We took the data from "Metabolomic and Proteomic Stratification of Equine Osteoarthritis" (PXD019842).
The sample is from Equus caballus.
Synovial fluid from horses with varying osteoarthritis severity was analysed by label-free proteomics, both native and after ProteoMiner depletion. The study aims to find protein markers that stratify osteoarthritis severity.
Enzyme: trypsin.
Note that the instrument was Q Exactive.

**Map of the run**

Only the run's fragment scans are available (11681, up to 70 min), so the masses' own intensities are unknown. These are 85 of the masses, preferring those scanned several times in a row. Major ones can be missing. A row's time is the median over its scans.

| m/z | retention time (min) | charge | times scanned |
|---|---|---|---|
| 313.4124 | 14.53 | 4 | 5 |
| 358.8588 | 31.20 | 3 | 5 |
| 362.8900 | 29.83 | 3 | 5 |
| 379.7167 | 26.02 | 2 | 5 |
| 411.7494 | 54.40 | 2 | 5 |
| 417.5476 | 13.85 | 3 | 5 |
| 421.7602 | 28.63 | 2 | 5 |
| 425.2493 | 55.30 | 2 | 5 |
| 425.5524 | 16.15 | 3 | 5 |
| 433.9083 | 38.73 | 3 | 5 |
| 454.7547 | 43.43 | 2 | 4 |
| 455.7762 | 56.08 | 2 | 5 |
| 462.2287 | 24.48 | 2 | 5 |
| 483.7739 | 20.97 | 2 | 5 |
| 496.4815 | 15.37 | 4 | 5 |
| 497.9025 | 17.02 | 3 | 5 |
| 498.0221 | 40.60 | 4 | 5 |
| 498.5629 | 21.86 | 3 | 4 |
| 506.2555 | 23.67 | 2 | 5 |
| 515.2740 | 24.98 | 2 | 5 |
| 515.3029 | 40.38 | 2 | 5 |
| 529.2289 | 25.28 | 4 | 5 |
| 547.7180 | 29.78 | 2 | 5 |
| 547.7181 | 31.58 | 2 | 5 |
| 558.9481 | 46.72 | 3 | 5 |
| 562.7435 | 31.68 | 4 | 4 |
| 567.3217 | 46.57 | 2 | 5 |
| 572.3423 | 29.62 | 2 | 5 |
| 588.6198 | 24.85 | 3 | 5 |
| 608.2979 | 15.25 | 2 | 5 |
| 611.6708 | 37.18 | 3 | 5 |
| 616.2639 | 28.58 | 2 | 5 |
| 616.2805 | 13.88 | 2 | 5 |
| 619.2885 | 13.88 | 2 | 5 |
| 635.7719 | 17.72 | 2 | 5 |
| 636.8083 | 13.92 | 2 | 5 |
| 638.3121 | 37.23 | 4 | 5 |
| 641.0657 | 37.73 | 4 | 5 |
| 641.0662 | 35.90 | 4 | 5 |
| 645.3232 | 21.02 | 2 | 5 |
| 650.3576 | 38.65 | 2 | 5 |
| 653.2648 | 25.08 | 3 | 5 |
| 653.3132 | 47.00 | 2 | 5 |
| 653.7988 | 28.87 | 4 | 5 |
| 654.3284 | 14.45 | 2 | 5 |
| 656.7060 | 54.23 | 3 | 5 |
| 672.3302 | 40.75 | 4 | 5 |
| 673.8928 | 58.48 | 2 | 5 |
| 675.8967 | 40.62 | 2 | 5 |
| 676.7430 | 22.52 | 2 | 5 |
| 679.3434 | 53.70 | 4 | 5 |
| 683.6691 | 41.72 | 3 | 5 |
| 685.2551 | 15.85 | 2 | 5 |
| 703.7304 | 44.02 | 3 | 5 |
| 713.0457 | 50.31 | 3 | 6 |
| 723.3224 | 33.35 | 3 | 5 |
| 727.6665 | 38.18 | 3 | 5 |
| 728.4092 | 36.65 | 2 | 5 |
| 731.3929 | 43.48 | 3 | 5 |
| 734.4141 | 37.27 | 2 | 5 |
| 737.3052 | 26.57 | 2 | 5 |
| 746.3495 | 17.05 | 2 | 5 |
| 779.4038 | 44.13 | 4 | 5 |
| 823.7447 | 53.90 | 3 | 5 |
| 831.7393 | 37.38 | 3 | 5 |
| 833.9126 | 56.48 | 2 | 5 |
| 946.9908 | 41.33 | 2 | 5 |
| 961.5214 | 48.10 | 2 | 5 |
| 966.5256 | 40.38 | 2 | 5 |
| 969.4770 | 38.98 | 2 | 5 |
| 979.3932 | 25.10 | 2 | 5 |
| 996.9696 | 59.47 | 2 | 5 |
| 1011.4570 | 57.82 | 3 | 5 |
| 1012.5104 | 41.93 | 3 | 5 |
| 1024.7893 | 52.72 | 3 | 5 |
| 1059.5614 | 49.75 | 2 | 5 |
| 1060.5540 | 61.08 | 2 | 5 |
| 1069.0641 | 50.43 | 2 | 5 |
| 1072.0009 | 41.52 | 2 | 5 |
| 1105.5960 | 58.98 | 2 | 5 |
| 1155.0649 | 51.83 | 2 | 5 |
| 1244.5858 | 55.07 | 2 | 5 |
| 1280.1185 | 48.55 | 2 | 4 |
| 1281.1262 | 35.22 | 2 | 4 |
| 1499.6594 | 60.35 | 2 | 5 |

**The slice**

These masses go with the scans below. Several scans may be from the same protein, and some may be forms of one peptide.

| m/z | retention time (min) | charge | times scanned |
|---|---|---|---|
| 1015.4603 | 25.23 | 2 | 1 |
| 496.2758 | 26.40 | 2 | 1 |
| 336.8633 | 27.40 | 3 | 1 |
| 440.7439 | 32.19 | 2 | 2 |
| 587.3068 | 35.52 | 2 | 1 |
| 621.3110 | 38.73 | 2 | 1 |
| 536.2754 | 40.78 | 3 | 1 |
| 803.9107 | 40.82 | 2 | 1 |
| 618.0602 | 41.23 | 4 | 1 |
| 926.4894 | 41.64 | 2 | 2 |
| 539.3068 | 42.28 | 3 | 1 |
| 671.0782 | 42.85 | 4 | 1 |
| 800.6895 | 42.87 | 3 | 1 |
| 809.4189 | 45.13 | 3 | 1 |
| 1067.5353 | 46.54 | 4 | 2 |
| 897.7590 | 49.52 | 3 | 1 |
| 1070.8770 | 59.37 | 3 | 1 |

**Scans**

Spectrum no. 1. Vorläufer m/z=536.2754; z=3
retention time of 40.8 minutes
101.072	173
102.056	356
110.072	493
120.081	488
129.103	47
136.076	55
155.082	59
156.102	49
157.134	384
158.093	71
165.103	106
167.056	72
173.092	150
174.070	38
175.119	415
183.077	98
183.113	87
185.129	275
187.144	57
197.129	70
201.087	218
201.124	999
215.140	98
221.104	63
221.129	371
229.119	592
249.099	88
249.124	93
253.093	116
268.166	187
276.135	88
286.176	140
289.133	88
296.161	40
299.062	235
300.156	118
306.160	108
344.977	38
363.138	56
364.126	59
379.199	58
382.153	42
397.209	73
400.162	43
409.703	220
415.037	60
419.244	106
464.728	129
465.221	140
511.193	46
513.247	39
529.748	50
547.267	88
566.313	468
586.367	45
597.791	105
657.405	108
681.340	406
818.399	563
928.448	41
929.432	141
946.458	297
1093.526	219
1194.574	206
Fragment matches: 175.119 (y1+), 306.160 (y2+), 419.244 (y3+), 566.313 (y4+), 681.340 (y5+), 818.399 (y6+), 409.703 (y6++), 946.458 (y7+), 1093.526 (y8+), 547.267 (y8++), 1194.574 (y9+), 597.791 (y9++), 229.119 (b2+), 300.156 (b3+), 158.093 (y1-NH3+), 289.133 (y2-NH3+), 928.448 (y7-H2O+), 929.432 (y7-NH3+), 464.728 (y7-H2O++), 465.221 (y7-NH3++), 201.124 (a2+), 157.134 (internal AL-CO), 173.092 (internal EA-CO), 183.077 (internal EA-H2O), 185.129 (internal AL), 187.144 (internal LT-CO), 197.129 (internal LT-H2O), 201.087 (internal EA), 215.140 (internal LT), 221.129 (internal TF-CO), 249.124 (internal TF), 253.093 (internal HD), 268.166 (internal ALT-H2O), 276.135 (internal FQ), 286.176 (internal ALT), 400.162 (internal HDF), 513.247 (internal HDFL), 101.072 (immonium Q), 102.056 (immonium E), 110.072 (immonium H), 120.081 (immonium F)
Top candidate: VEALTFQHDFLMR
Probability correct: 0.99

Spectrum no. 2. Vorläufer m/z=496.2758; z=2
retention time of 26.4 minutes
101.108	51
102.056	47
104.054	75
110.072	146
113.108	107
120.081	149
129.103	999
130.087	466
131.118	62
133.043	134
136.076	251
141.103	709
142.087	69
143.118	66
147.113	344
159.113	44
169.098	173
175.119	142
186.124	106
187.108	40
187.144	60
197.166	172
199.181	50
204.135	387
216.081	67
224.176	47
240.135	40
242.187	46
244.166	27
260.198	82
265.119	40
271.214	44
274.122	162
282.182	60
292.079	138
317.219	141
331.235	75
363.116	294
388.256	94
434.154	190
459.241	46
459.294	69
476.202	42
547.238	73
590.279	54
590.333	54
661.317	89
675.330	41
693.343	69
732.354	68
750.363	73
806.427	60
Fragment matches: 147.113 (y1+), 260.198 (y2+), 331.235 (y3+), 693.343 (y6+), 806.427 (y7+), 186.124 (b1+), 459.241 (b3+), 590.279 (b4+), 661.317 (b5+), 732.354 (b6+), 129.103 (y1-H2O+), 130.087 (y1-NH3+), 242.187 (y2-H2O+), 282.182 (b2-NH3+), 271.214 (a2+), 274.122 (internal MAA), 363.116 (internal C[+57.0215]MA), 434.154 (internal C[+57.0215]MAA), 476.202 (internal LC[+57.0215]MA), 101.108 (immonium K), 104.054 (immonium M), 133.043 (immonium C(cam))
Top candidate: [+57.0215]-KLC[+57.0215]MAALK
Probability correct: 0.60
Other contenders: K[+57.0215]LC[+57.0215]MAALK (0.15)
The fragments leave the site open.

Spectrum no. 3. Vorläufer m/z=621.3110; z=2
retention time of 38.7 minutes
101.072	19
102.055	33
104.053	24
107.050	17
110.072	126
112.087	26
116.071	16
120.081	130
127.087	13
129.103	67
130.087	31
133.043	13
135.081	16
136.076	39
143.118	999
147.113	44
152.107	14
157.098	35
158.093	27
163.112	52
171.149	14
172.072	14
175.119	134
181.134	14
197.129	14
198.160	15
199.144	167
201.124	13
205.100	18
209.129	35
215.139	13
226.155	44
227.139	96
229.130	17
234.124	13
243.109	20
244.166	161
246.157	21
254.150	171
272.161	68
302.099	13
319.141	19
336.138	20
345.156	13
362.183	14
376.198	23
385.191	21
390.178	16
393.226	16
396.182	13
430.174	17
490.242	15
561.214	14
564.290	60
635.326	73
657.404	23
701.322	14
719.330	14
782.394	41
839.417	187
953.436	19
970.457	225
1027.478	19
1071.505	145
Fragment matches: 175.119 (y1+), 246.157 (y2+), 393.226 (y3+), 564.290 (y5+), 635.326 (y6+), 782.394 (y7+), 839.417 (y8+), 970.457 (y9+), 1071.505 (y10+), 272.161 (b2+), 158.093 (y1-NH3+), 229.130 (y2-NH3+), 376.198 (y3-NH3+), 490.242 (y4-NH3+), 953.436 (y9-NH3+), 254.150 (b2-H2O+), 385.191 (b3-H2O+), 143.118 (a1+), 244.166 (a2+), 172.072 (internal GN), 243.109 (internal AGN), 319.141 (internal GNF), 336.138 (internal MGF), 390.178 (internal FAGN), 104.053 (immonium M), 112.087 (immonium R-NH3), 120.081 (immonium F)
Top candidate: [+57.0215]-ITMGFAGNFAR
Probability correct: 0.90

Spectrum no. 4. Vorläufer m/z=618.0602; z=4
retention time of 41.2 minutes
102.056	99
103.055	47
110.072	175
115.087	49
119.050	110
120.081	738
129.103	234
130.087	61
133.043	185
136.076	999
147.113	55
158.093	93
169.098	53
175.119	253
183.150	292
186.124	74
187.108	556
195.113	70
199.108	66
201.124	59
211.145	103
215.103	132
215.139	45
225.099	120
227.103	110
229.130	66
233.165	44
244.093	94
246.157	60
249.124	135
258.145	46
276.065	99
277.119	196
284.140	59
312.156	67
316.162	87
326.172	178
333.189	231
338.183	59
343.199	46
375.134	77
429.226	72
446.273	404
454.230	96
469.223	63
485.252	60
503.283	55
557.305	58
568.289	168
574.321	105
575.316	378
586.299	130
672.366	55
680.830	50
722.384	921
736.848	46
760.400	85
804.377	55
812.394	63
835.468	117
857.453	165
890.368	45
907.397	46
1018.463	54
Fragment matches: 175.119 (y1+), 246.157 (y2+), 333.189 (y3+), 446.273 (y4+), 575.316 (y5+), 722.384 (y6+), 835.468 (y7+), 215.103 (b2+), 375.134 (b3+), 890.368 (b8+), 1018.463 (b9+), 158.093 (y1-NH3+), 229.130 (y2-NH3+), 316.162 (y3-NH3+), 557.305 (y5-H2O+), 187.108 (a2+), 183.150 (internal PI-CO), 186.124 (internal KG), 201.124 (internal LS), 211.145 (internal PI), 244.093 (internal DQ), 249.124 (internal FE-CO), 276.065 (internal C[+57.0215]D), 277.119 (internal FE), 326.172 (internal PID), 454.230 (internal PIDQ), 102.056 (immonium E), 120.081 (immonium F), 133.043 (immonium C(cam)), 136.076 (immonium Y)
Top candidate: DVC[+57.0215]DKGNTKPIDQYIFELSAR
Probability correct: 0.99
Likely interfering peptide: HSIFTPEANPWANLEK/3 at m/z 618.65, with 147.113 (y1+), 225.099 (b2+), 338.183 (b3+), 485.252 (b4+), 503.283 (y4+), 574.321 (y5+), 586.299 (b5+), 760.400 (y6+), 812.394 (b7+), 857.453 (y7+)

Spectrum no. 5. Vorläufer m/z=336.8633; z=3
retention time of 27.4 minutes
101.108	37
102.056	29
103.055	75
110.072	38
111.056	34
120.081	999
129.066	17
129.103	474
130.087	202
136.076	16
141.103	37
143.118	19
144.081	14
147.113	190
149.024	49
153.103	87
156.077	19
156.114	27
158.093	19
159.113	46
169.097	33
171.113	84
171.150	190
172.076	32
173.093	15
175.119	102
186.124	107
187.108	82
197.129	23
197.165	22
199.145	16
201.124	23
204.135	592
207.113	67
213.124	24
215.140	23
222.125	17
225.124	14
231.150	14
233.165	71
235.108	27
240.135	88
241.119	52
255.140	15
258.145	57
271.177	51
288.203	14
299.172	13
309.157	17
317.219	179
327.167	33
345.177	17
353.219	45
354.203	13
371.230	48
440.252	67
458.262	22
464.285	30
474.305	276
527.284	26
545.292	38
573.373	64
Fragment matches: 147.113 (y1+), 204.135 (y2+), 317.219 (y3+), 159.113 (y3++), 464.285 (y4+), 258.145 (b2+), 371.230 (b3+), 458.262 (b4+), 545.292 (b5+), 129.103 (y1-H2O+), 130.087 (y1-NH3+), 186.124 (y2-H2O+), 187.108 (y2-NH3+), 240.135 (b2-H2O+), 241.119 (b2-NH3+), 353.219 (b3-H2O+), 354.203 (b3-NH3+), 440.252 (b4-H2O+), 527.284 (b5-H2O+), 101.108 (a1+), 143.118 (internal IG-CO), 171.113 (internal IG), 201.124 (internal LS), 207.113 (internal SF-CO), 235.108 (internal SF), 102.056 (immonium E), 120.081 (immonium F)
Top candidate: KELSSFIGK
Probability correct: 0.99

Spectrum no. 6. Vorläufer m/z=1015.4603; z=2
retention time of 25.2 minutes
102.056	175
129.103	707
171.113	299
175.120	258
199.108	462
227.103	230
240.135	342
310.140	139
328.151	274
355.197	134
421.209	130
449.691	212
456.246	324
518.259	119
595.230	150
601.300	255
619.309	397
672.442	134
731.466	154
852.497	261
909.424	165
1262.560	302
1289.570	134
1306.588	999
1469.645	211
Fragment matches: none made
Top candidate: unidentified

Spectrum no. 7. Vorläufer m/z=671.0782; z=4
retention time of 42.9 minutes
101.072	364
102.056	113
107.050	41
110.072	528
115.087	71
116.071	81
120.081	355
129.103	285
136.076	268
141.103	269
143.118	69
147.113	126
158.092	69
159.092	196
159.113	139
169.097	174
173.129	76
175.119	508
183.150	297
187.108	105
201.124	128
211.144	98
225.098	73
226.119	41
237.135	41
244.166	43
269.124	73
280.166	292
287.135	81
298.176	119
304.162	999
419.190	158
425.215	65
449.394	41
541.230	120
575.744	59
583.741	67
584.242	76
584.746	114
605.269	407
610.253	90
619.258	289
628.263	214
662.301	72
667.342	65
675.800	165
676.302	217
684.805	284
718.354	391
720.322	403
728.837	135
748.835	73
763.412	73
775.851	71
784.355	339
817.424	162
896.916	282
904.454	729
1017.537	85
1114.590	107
Fragment matches: 175.119 (y1+), 304.162 (y2+), 605.269 (y4+), 718.354 (y5+), 817.424 (y6+), 904.454 (y7+), 1017.537 (y8+), 1114.590 (y9+), 169.097 (b2+), 419.190 (b4+), 541.230 (b9++), 584.746 (b10++), 628.263 (b11++), 684.805 (b12++), 720.322 (b13++), 784.355 (b14++), 158.092 (y1-NH3+), 287.135 (y2-NH3+), 575.744 (b10-H2O++), 619.258 (b11-H2O++), 675.800 (b12-H2O++), 141.103 (a2+), 159.113 (internal SV-CO), 173.129 (internal SL-CO), 183.150 (internal PL-CO), 187.108 (internal SV), 201.124 (internal SL), 211.144 (internal PL), 225.098 (internal HS), 226.119 (internal QP), 237.135 (internal HV), 280.166 (internal PLS-H2O), 298.176 (internal PLS), 425.215 (internal HSSL), 101.072 (immonium Q), 102.056 (immonium E), 110.072 (immonium H), 136.076 (immonium Y), 159.092 (immonium W), 676.302 (b12-H2O++ isotope)
Top candidate: APYSC[+57.0215]HVEHSSLAQPLSVLWDER
Probability correct: 0.99

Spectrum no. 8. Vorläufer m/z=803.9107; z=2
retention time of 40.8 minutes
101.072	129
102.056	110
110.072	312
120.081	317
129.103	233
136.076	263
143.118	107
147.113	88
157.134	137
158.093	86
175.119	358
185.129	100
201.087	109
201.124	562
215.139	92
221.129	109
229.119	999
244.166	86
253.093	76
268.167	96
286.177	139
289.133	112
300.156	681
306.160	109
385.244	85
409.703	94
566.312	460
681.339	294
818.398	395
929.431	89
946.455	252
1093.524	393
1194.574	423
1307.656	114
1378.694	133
The same neutral mass as scan 1, at another charge and at about the same time. Shared peaks include that scan's y2+, y4+, y5+, y6+, y6++, y7+, y8+ and y9+.
Fragment matches: 175.119 (y1+), 306.160 (y2+), 566.312 (y4+), 681.339 (y5+), 818.398 (y6+), 409.703 (y6++), 946.455 (y7+), 1093.524 (y8+), 1194.574 (y9+), 1307.656 (y10+), 1378.694 (y11+), 229.119 (b2+), 300.156 (b3+), 158.093 (y1-NH3+), 289.133 (y2-NH3+), 929.431 (y7-NH3+), 201.124 (a2+), 157.134 (internal AL-CO), 185.129 (internal AL), 201.087 (internal EA), 215.139 (internal LT), 253.093 (internal HD), 268.167 (internal ALT-H2O), 286.177 (internal ALT), 101.072 (immonium Q), 102.056 (immonium E), 110.072 (immonium H), 120.081 (immonium F)
Top candidate: VEALTFQHDFLMR
Probability correct: 0.99

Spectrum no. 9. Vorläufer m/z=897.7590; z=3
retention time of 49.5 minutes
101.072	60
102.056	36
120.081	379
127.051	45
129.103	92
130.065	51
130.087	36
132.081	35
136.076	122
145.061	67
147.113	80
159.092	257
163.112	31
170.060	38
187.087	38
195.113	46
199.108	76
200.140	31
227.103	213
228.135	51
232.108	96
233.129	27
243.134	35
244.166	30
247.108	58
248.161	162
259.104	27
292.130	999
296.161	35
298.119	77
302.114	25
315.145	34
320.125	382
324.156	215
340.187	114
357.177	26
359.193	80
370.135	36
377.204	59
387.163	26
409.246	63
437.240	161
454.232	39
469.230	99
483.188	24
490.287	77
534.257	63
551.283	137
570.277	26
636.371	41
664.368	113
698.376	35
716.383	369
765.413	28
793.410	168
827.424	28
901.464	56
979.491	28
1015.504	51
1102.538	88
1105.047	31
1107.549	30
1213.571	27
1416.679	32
Fragment matches: 147.113 (y1+), 248.161 (y2+), 377.204 (y3+), 490.287 (y4+), 716.383 (y6+), 901.464 (y8+), 1015.504 (y9+), 1102.538 (y10+), 1416.679 (y12+), 1105.047 (y19++), 320.125 (b2+), 483.188 (b3+), 129.103 (y1-H2O+), 130.087 (y1-NH3+), 359.193 (y3-H2O+), 698.376 (y6-H2O+), 1213.571 (y11-NH3+), 302.114 (b2-H2O+), 145.061 (a1+), 292.130 (a2+), 195.113 (internal PP), 199.108 (internal PE-CO), 200.140 (internal IN-CO), 227.103 (internal PE), 228.135 (internal IN), 243.134 (internal EI), 259.104 (internal SNG), 315.145 (internal WQ), 324.156 (internal PPE), 340.187 (internal PEI), 357.177 (internal EIN), 387.163 (internal QSNG), 437.240 (internal PPEI), 454.232 (internal PEIN), 469.230 (internal PELE), 551.283 (internal PPEIN), 570.277 (internal PELET), 664.368 (internal PPEINI), 101.072 (immonium Q), 102.056 (immonium E), 120.081 (immonium F), 136.076 (immonium Y), 159.092 (immonium W)
Top candidate: [+57.0215]-DFYPPEINIEWQSNGQPELETK
Probability correct: 0.60
Other contenders: D[+57.0215]FYPPEINIEWQSNGQPELETK (0.10)
The fragments leave the site open.

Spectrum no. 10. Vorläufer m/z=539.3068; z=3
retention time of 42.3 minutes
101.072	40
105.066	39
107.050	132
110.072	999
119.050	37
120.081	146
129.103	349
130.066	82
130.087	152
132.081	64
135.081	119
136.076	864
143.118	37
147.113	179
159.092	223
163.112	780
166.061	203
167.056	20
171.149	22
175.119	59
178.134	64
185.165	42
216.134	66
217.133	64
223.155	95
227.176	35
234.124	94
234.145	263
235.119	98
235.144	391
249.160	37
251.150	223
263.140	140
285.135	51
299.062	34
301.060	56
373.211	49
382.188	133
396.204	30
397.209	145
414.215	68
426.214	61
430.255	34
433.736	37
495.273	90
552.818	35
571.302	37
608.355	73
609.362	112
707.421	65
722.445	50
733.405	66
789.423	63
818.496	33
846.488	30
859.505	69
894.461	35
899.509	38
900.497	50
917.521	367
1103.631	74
Fragment matches: 147.113 (y1+), 234.145 (y2+), 397.209 (y3+), 609.362 (y5+), 722.445 (y6+), 859.505 (y7+), 430.255 (y7++), 1103.631 (y9+), 263.140 (b2+), 894.461 (b7+), 129.103 (y1-H2O+), 130.087 (y1-NH3+), 216.134 (y2-H2O+), 495.273 (b4-H2O+), 235.144 (a2+), 223.155 (internal IH-CO), 227.176 (internal LL), 235.119 (internal HP), 251.150 (internal IH), 285.135 (internal FH), 382.188 (internal HPF), 414.215 (internal YIH), 608.355 (internal PFHLL), 707.421 (internal PFHLLV), 110.072 (immonium H), 120.081 (immonium F), 136.076 (immonium Y)
Top candidate: VYIHPFHLLVYSK
Probability correct: 0.99

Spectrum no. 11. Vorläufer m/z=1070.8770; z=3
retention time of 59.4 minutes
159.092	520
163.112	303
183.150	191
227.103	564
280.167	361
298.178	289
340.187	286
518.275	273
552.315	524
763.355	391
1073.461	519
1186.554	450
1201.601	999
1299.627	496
Fragment matches: 518.275 (y4+), 763.355 (y6+), 1201.601 (y10+), 1073.461 (b10+), 1186.554 (b11+), 1299.627 (b12+), 227.103 (internal PE), 280.167 (internal PLS-H2O), 298.178 (internal PLS), 340.187 (internal IPE), 159.092 (immonium W)
Top candidate: DSLSSHNQFGILPLSWNIPELVNMGQWK
Probability correct: 0.60

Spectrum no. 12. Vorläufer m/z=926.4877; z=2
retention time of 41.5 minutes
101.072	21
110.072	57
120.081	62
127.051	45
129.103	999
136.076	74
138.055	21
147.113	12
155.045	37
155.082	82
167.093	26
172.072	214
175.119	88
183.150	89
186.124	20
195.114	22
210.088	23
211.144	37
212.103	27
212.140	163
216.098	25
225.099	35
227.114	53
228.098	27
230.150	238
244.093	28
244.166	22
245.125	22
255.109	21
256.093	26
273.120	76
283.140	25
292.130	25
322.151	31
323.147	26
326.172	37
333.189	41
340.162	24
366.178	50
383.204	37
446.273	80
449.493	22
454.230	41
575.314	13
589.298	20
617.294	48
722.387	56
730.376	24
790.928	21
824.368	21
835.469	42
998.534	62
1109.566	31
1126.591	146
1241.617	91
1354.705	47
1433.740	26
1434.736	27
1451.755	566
Relative to scan 4, the neutral mass is about 617.25 Da lighter. Shared peaks include scan 4's y1+, y3+, y4+, y5+, y6+ and y7+. Shifted by that mass: that scan's b8+ to 273.120 (b3+ here).
Fragment matches: 175.119 (y1+), 333.189 (y3+), 446.273 (y4+), 575.314 (y5+), 722.387 (y6+), 835.469 (y7+), 998.534 (y8+), 1126.591 (y9+), 1241.617 (y10+), 1354.705 (y11+), 1451.755 (y12+), 172.072 (b2+), 273.120 (b3+), 1109.566 (y9-NH3+), 1433.740 (y12-H2O+), 1434.736 (y12-NH3+), 155.045 (b2-NH3+), 255.109 (b3-H2O+), 256.093 (b3-NH3+), 383.204 (b4-H2O+), 245.125 (a3+), 183.150 (internal PI-CO), 211.144 (internal PI), 212.140 (internal TK-H2O), 216.098 (internal NT), 230.150 (internal TK), 244.093 (internal DQ), 292.130 (internal QY), 326.172 (internal PID), 454.230 (internal PIDQ), 617.294 (internal PIDQY), 730.376 (internal PIDQYI), 101.072 (immonium Q), 120.081 (immonium F), 136.076 (immonium Y)
Top candidate: GNTKPIDQYIFELSAR
Probability correct: 0.99

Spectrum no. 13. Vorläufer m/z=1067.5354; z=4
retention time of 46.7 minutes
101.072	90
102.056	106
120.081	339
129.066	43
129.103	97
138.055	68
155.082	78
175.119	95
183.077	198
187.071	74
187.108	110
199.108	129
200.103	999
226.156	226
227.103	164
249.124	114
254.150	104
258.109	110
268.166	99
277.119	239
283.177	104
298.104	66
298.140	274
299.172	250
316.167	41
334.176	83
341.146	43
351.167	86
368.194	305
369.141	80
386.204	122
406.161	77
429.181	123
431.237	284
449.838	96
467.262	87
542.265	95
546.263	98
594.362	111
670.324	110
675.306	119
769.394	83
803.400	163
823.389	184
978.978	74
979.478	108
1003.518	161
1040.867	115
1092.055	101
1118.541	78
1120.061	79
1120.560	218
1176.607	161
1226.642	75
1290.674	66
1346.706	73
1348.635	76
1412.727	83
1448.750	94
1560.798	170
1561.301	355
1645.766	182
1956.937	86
Fragment matches: 175.119 (y1+), 431.237 (y4+), 546.263 (y5+), 675.306 (y6+), 803.400 (y7+), 1003.518 (y9+), 1118.541 (y10+), 1348.635 (y12+), 1645.766 (y15+), 823.389 (y15++), 1956.937 (y18+), 978.978 (y18++), 1120.061 (y21++), 1176.607 (y22++), 1346.706 (y25++), 1560.798 (y29++), 1040.867 (y29+++), 200.103 (b2+), 299.172 (b3+), 386.204 (b4+), 183.077 (b2-NH3+), 368.194 (b4-H2O+), 467.262 (b5-H2O+), 129.066 (internal GA), 155.082 (internal GP), 187.071 (internal EG), 187.108 (internal VS), 199.108 (internal PT), 226.156 (internal PK), 227.103 (internal EP), 249.124 (internal FE-CO), 258.109 (internal EGA), 268.166 (internal LGP), 277.119 (internal FE), 283.177 (internal GPK), 298.140 (internal AEP), 316.167 (internal AML), 334.176 (internal SVF), 406.161 (internal FEE), 429.181 (internal PEAM), 542.265 (internal PEAML), 670.324 (internal PEAMLQ), 101.072 (immonium Q), 102.056 (immonium E), 120.081 (immonium F), 979.478 (y18++ isotope), 1561.301 (y29++ isotope)
Top candidate: AQVSVFEEGAEPEAMLQVLGPKPTLPEATEDTVKEDAANR
Probability correct: 0.90

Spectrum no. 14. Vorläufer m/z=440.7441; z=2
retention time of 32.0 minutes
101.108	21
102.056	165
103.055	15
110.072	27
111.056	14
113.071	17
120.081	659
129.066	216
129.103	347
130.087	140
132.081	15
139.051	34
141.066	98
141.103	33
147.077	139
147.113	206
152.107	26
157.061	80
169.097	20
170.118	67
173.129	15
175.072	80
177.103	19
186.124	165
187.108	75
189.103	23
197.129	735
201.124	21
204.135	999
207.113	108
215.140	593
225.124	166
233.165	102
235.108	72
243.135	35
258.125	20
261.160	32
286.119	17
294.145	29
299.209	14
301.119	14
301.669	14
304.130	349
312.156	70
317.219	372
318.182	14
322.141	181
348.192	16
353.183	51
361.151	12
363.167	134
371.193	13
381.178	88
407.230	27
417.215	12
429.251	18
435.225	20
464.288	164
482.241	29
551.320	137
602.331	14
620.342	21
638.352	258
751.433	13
Compared with scan 5, this peptide measures about 128.09 Da lighter. The peaks in common include that scan's y1+, y2+, y3+ and y4+. Moved by the same mass: scan 5's b3+ to 243.135 (b2+ here).
Fragment matches: 147.113 (y1+), 204.135 (y2+), 317.219 (y3+), 464.288 (y4+), 551.320 (y5+), 638.352 (y6+), 751.433 (y7+), 243.135 (b2+), 129.103 (y1-H2O+), 130.087 (y1-NH3+), 186.124 (y2-H2O+), 187.108 (y2-NH3+), 299.209 (y3-H2O+), 620.342 (y6-H2O+), 225.124 (b2-H2O+), 312.156 (b3-H2O+), 102.056 (a1+), 215.140 (a2+), 147.077 (internal SS-CO), 157.061 (internal SS-H2O), 173.129 (internal LS-CO), 175.072 (internal SS), 201.124 (internal LS), 207.113 (internal SF-CO), 233.165 (internal FI-CO), 235.108 (internal SF), 261.160 (internal FI), 304.130 (internal SSF-H2O), 318.182 (internal FIG), 322.141 (internal SSF), 348.192 (internal SFI), 435.225 (internal LSSF), 101.108 (immonium K), 120.081 (immonium F)
Top candidate: ELSSFIGK
Probability correct: 0.99

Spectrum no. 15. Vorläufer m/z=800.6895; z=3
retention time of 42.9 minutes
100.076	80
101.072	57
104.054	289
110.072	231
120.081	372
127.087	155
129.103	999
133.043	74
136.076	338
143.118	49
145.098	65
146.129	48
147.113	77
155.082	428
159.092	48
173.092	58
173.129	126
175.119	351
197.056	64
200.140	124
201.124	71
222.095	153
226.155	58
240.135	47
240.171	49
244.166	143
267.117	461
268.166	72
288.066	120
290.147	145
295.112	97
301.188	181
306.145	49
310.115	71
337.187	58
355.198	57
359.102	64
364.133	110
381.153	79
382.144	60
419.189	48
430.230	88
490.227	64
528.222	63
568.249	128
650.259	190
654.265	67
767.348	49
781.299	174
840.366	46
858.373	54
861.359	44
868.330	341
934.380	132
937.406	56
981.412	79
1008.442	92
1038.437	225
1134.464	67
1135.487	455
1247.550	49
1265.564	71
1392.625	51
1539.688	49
Fragment matches: 175.119 (y1+), 290.147 (y2+), 419.189 (y3+), 490.227 (y4+), 650.259 (y5+), 781.299 (y6+), 868.330 (y7+), 981.412 (y8+), 1038.437 (y9+), 1135.487 (y10+), 568.249 (y10++), 1392.625 (y13+), 1539.688 (y14+), 295.112 (b2+), 382.144 (b3+), 861.359 (b8+), 1265.564 (b12+), 364.133 (b3-H2O+), 1134.464 (b11-H2O+), 1247.550 (b12-H2O+), 267.117 (a2+), 127.087 (internal PG-CO), 155.082 (internal PG), 173.129 (internal SL-CO), 201.124 (internal SL), 268.166 (internal LPG), 310.115 (internal N[+0.9840]GH), 355.198 (internal GSLP), 381.153 (internal N[+0.9840]GHA), 104.054 (immonium M), 110.072 (immonium H), 120.081 (immonium F), 133.043 (immonium C(cam)), 136.076 (immonium Y)
Top candidate: MYSVN[+0.9840]GHAFGSLPGLSMC[+57.0215]AEDR
Probability correct: 0.90

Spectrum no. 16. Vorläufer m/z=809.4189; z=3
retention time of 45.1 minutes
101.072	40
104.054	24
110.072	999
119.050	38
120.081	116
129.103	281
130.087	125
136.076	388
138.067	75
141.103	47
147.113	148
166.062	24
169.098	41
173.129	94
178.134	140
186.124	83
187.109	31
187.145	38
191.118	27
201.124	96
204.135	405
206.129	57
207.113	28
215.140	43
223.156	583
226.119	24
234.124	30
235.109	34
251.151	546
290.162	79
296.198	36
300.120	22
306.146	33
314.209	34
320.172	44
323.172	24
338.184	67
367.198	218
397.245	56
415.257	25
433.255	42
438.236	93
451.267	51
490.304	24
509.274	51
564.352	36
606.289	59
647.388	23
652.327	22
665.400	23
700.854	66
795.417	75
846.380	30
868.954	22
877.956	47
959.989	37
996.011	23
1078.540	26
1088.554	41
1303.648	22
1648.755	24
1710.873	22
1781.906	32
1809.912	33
Fragment matches: 147.113 (y1+), 204.135 (y2+), 367.198 (y3+), 438.236 (y4+), 509.274 (y5+), 1648.755 (y14+), 1088.554 (y19++), 251.151 (b2+), 338.184 (b3+), 451.267 (b4+), 564.352 (b5+), 665.400 (b6+), 877.956 (b15++), 129.103 (y1-H2O+), 130.087 (y1-NH3+), 186.124 (y2-H2O+), 187.109 (y2-NH3+), 320.172 (b3-H2O+), 433.255 (b4-H2O+), 647.388 (b6-H2O+), 868.954 (b15-H2O++), 223.156 (a2+), 173.129 (internal LS-CO), 187.145 (internal LT-CO), 201.124 (internal LS), 207.113 (internal YA-CO), 215.140 (internal LT), 235.109 (internal YA), 296.198 (internal LSL-H2O), 306.146 (internal YAA), 314.209 (internal LSL), 415.257 (internal SLLT), 101.072 (immonium Q), 104.054 (immonium M), 110.072 (immonium H), 136.076 (immonium Y)
Top candidate: HLSLLTIMSNRLC[+57.0215]SQYAAYGK
Probability correct: 0.99

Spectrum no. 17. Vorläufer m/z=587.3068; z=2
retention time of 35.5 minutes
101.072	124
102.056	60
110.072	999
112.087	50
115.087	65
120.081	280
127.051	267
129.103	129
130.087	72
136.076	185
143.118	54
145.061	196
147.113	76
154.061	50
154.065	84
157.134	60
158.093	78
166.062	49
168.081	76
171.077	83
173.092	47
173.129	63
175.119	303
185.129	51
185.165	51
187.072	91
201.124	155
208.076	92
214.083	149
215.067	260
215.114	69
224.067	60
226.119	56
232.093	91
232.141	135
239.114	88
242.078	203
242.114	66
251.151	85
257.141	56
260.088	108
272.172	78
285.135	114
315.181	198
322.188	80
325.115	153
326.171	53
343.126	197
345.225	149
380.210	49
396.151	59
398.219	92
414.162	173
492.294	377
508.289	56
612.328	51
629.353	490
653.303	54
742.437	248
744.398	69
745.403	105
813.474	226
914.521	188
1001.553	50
Fragment matches: 175.119 (y1+), 232.141 (y2+), 345.225 (y3+), 492.294 (y4+), 629.353 (y5+), 315.181 (y5++), 742.437 (y6+), 813.474 (y7+), 914.521 (y8+), 1001.553 (y9+), 260.088 (b2+), 158.093 (y1-NH3+), 215.114 (y2-NH3+), 612.328 (y5-NH3+), 242.078 (b2-H2O+), 343.126 (b3-H2O+), 414.162 (b4-H2O+), 145.061 (a1+), 232.093 (a2+), 157.134 (internal AL-CO), 173.092 (internal TA), 185.129 (internal AL), 251.151 (internal LH), 257.141 (internal HF-CO), 285.135 (internal HF), 322.188 (internal ALH), 398.219 (internal LHF), 110.072 (immonium H), 112.087 (immonium R-NH3), 120.081 (immonium F)
Top candidate: [+57.0215]-DSTALHFLGR
Probability correct: 0.85

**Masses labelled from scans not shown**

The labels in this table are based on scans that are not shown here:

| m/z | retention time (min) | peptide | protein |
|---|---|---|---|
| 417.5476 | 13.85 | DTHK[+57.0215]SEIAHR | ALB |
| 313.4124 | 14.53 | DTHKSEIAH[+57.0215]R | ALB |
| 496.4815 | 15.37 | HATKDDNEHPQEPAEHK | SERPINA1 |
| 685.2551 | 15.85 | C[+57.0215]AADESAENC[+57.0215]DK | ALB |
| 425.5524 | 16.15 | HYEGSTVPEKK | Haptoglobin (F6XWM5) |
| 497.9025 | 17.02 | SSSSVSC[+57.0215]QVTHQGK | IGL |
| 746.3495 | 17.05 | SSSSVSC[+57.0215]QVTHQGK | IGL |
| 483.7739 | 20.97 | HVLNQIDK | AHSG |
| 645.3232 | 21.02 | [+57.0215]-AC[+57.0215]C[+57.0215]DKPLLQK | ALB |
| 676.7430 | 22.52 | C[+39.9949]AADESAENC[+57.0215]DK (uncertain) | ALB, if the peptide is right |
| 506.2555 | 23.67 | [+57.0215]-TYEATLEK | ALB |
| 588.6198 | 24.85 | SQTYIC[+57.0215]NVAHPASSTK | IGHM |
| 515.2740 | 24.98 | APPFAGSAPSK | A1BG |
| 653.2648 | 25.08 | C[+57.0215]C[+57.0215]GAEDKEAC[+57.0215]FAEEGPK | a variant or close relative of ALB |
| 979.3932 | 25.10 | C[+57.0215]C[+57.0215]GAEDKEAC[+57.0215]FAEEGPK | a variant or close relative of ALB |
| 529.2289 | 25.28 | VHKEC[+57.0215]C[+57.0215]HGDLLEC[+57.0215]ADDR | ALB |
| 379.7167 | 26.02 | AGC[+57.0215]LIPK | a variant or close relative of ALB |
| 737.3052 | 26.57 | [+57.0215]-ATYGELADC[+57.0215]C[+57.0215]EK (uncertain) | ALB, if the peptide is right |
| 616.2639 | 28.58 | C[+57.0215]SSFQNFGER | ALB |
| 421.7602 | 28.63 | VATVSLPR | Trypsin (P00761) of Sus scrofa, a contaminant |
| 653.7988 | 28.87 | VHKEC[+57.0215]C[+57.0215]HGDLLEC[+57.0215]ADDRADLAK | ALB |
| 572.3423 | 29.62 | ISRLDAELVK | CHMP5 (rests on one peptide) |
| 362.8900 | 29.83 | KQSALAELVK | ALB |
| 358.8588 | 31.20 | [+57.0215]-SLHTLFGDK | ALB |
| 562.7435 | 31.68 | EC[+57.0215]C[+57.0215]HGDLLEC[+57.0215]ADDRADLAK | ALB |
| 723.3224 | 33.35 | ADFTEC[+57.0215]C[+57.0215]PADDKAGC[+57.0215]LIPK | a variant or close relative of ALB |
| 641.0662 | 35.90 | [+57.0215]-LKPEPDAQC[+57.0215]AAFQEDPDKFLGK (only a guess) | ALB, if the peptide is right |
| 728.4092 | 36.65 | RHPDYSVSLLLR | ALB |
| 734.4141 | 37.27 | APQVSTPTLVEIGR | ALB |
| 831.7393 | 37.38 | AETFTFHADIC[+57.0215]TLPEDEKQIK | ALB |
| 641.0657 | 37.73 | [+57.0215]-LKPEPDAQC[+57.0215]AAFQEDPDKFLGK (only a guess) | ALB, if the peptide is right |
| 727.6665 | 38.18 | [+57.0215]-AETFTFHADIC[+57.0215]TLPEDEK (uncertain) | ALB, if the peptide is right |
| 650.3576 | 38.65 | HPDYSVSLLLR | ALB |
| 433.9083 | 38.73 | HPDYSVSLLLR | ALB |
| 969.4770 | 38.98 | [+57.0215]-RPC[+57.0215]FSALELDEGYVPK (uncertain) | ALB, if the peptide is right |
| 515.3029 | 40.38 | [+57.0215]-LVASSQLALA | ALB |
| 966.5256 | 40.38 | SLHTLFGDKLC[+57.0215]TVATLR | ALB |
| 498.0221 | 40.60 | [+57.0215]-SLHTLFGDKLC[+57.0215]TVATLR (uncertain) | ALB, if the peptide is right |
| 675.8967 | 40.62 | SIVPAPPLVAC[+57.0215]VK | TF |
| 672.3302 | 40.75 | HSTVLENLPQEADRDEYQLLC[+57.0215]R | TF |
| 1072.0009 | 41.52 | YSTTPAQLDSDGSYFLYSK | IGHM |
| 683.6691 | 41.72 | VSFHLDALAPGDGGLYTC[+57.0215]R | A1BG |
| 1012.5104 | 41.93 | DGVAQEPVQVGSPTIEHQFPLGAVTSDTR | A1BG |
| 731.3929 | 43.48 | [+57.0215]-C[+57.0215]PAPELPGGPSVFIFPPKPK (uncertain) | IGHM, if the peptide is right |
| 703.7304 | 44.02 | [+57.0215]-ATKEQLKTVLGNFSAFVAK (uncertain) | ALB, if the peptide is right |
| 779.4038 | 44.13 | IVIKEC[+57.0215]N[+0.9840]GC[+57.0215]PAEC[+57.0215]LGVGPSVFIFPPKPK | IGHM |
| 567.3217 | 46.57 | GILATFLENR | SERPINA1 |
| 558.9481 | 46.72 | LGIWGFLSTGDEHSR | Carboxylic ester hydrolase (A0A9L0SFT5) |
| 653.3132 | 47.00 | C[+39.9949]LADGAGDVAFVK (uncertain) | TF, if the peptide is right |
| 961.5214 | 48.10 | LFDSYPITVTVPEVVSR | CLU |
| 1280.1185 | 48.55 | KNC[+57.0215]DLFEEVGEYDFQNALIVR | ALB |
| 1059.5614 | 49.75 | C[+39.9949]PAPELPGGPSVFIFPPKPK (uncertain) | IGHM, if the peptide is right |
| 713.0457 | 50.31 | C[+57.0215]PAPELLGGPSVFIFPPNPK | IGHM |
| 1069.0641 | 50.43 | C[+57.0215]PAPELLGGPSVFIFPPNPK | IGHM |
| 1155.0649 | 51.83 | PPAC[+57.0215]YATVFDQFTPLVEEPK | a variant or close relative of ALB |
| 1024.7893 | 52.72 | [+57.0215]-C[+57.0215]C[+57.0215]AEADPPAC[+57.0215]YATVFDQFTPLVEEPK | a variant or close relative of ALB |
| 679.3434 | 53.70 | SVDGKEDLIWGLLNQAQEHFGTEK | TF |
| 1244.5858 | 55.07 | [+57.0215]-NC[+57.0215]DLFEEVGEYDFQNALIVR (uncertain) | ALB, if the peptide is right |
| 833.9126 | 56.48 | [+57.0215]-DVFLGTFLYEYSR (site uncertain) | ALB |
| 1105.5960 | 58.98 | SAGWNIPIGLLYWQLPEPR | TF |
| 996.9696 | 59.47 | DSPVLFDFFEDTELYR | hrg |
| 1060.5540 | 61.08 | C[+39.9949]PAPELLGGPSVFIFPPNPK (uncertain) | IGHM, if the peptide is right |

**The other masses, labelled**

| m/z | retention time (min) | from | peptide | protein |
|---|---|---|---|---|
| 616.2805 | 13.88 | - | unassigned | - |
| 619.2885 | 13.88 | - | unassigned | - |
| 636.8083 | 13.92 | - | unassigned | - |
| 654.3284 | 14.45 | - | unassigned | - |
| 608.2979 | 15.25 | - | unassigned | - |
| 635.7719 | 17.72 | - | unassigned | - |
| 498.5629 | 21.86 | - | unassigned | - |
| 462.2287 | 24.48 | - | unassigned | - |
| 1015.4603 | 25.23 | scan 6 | unassigned | - |
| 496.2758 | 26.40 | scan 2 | [+57.0215]-KLC[+57.0215]MAALK (uncertain) | Vitamin D-binding protein (F6T0P6), if the peptide is right |
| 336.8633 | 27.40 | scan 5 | KELSSFIGK | Vitamin D-binding protein (F6T0P6) |
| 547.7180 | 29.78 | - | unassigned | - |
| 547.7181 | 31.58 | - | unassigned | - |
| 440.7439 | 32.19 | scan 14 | ELSSFIGK | Vitamin D-binding protein (F6T0P6) |
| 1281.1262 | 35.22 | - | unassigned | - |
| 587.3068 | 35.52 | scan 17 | [+57.0215]-DSTALHFLGR | AGT |
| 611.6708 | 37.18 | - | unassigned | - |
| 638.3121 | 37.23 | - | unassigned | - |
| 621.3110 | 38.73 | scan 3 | [+57.0215]-ITMGFAGNFAR | Carboxylic ester hydrolase (A0A9L0SFT5) |
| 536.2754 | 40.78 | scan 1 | VEALTFQHDFLMR | AGT |
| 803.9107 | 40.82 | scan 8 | VEALTFQHDFLMR | AGT |
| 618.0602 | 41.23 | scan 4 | DVC[+57.0215]DKGNTKPIDQYIFELSAR | Vitamin D-binding protein (F6T0P6) |
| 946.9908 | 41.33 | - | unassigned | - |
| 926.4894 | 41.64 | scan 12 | GNTKPIDQYIFELSAR | Vitamin D-binding protein (F6T0P6) |
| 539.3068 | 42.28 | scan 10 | VYIHPFHLLVYSK | AGT |
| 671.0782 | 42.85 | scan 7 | APYSC[+57.0215]HVEHSSLAQPLSVLWDER | AZGP1 |
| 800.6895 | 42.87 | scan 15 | MYSVN[+0.9840]GHAFGSLPGLSMC[+57.0215]AEDR | Ceruloplasmin (F6PQ46) |
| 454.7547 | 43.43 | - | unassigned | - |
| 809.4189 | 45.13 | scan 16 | HLSLLTIMSNRLC[+57.0215]SQYAAYGK | Vitamin D-binding protein (F6T0P6) |
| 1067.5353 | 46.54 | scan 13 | AQVSVFEEGAEPEAMLQVLGPKPTLPEATEDTVKEDAANR | GSN |
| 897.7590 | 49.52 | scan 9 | [+57.0215]-DFYPPEINIEWQSNGQPELETK (uncertain) | IGHM, if the peptide is right |
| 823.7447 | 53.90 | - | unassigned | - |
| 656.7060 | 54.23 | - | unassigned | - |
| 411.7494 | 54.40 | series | probably an ethoxylated polymer, in a series 44.026 Da apart in neutral mass | - |
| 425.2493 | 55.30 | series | probably an ethoxylated polymer, in a series 44.026 Da apart in neutral mass | - |
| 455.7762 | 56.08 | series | probably an ethoxylated polymer, in a series 44.026 Da apart in neutral mass | - |
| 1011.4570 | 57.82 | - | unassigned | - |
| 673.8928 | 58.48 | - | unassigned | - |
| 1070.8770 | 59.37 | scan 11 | DSLSSHNQFGILPLSWNIPELVNMGQWK (uncertain) | Complement C3 (A0A9L0RG95), if the peptide is right |
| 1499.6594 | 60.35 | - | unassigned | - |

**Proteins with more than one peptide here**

- Scans 1, 8, 10 and 17: 3 peptides of Angiotensinogen (AGT, F6W4R2). These scans cover residues 52-64, 372-384 and 482-491 of its 499 residues.
- Scans 4, 5, 12, 14 and 16: 5 peptides of Vitamin D-binding protein (GC, F6T0P6). These scans cover residues 222-242, 347-367 and 408-416 of its 488 residues. Scan 2 may belong here too.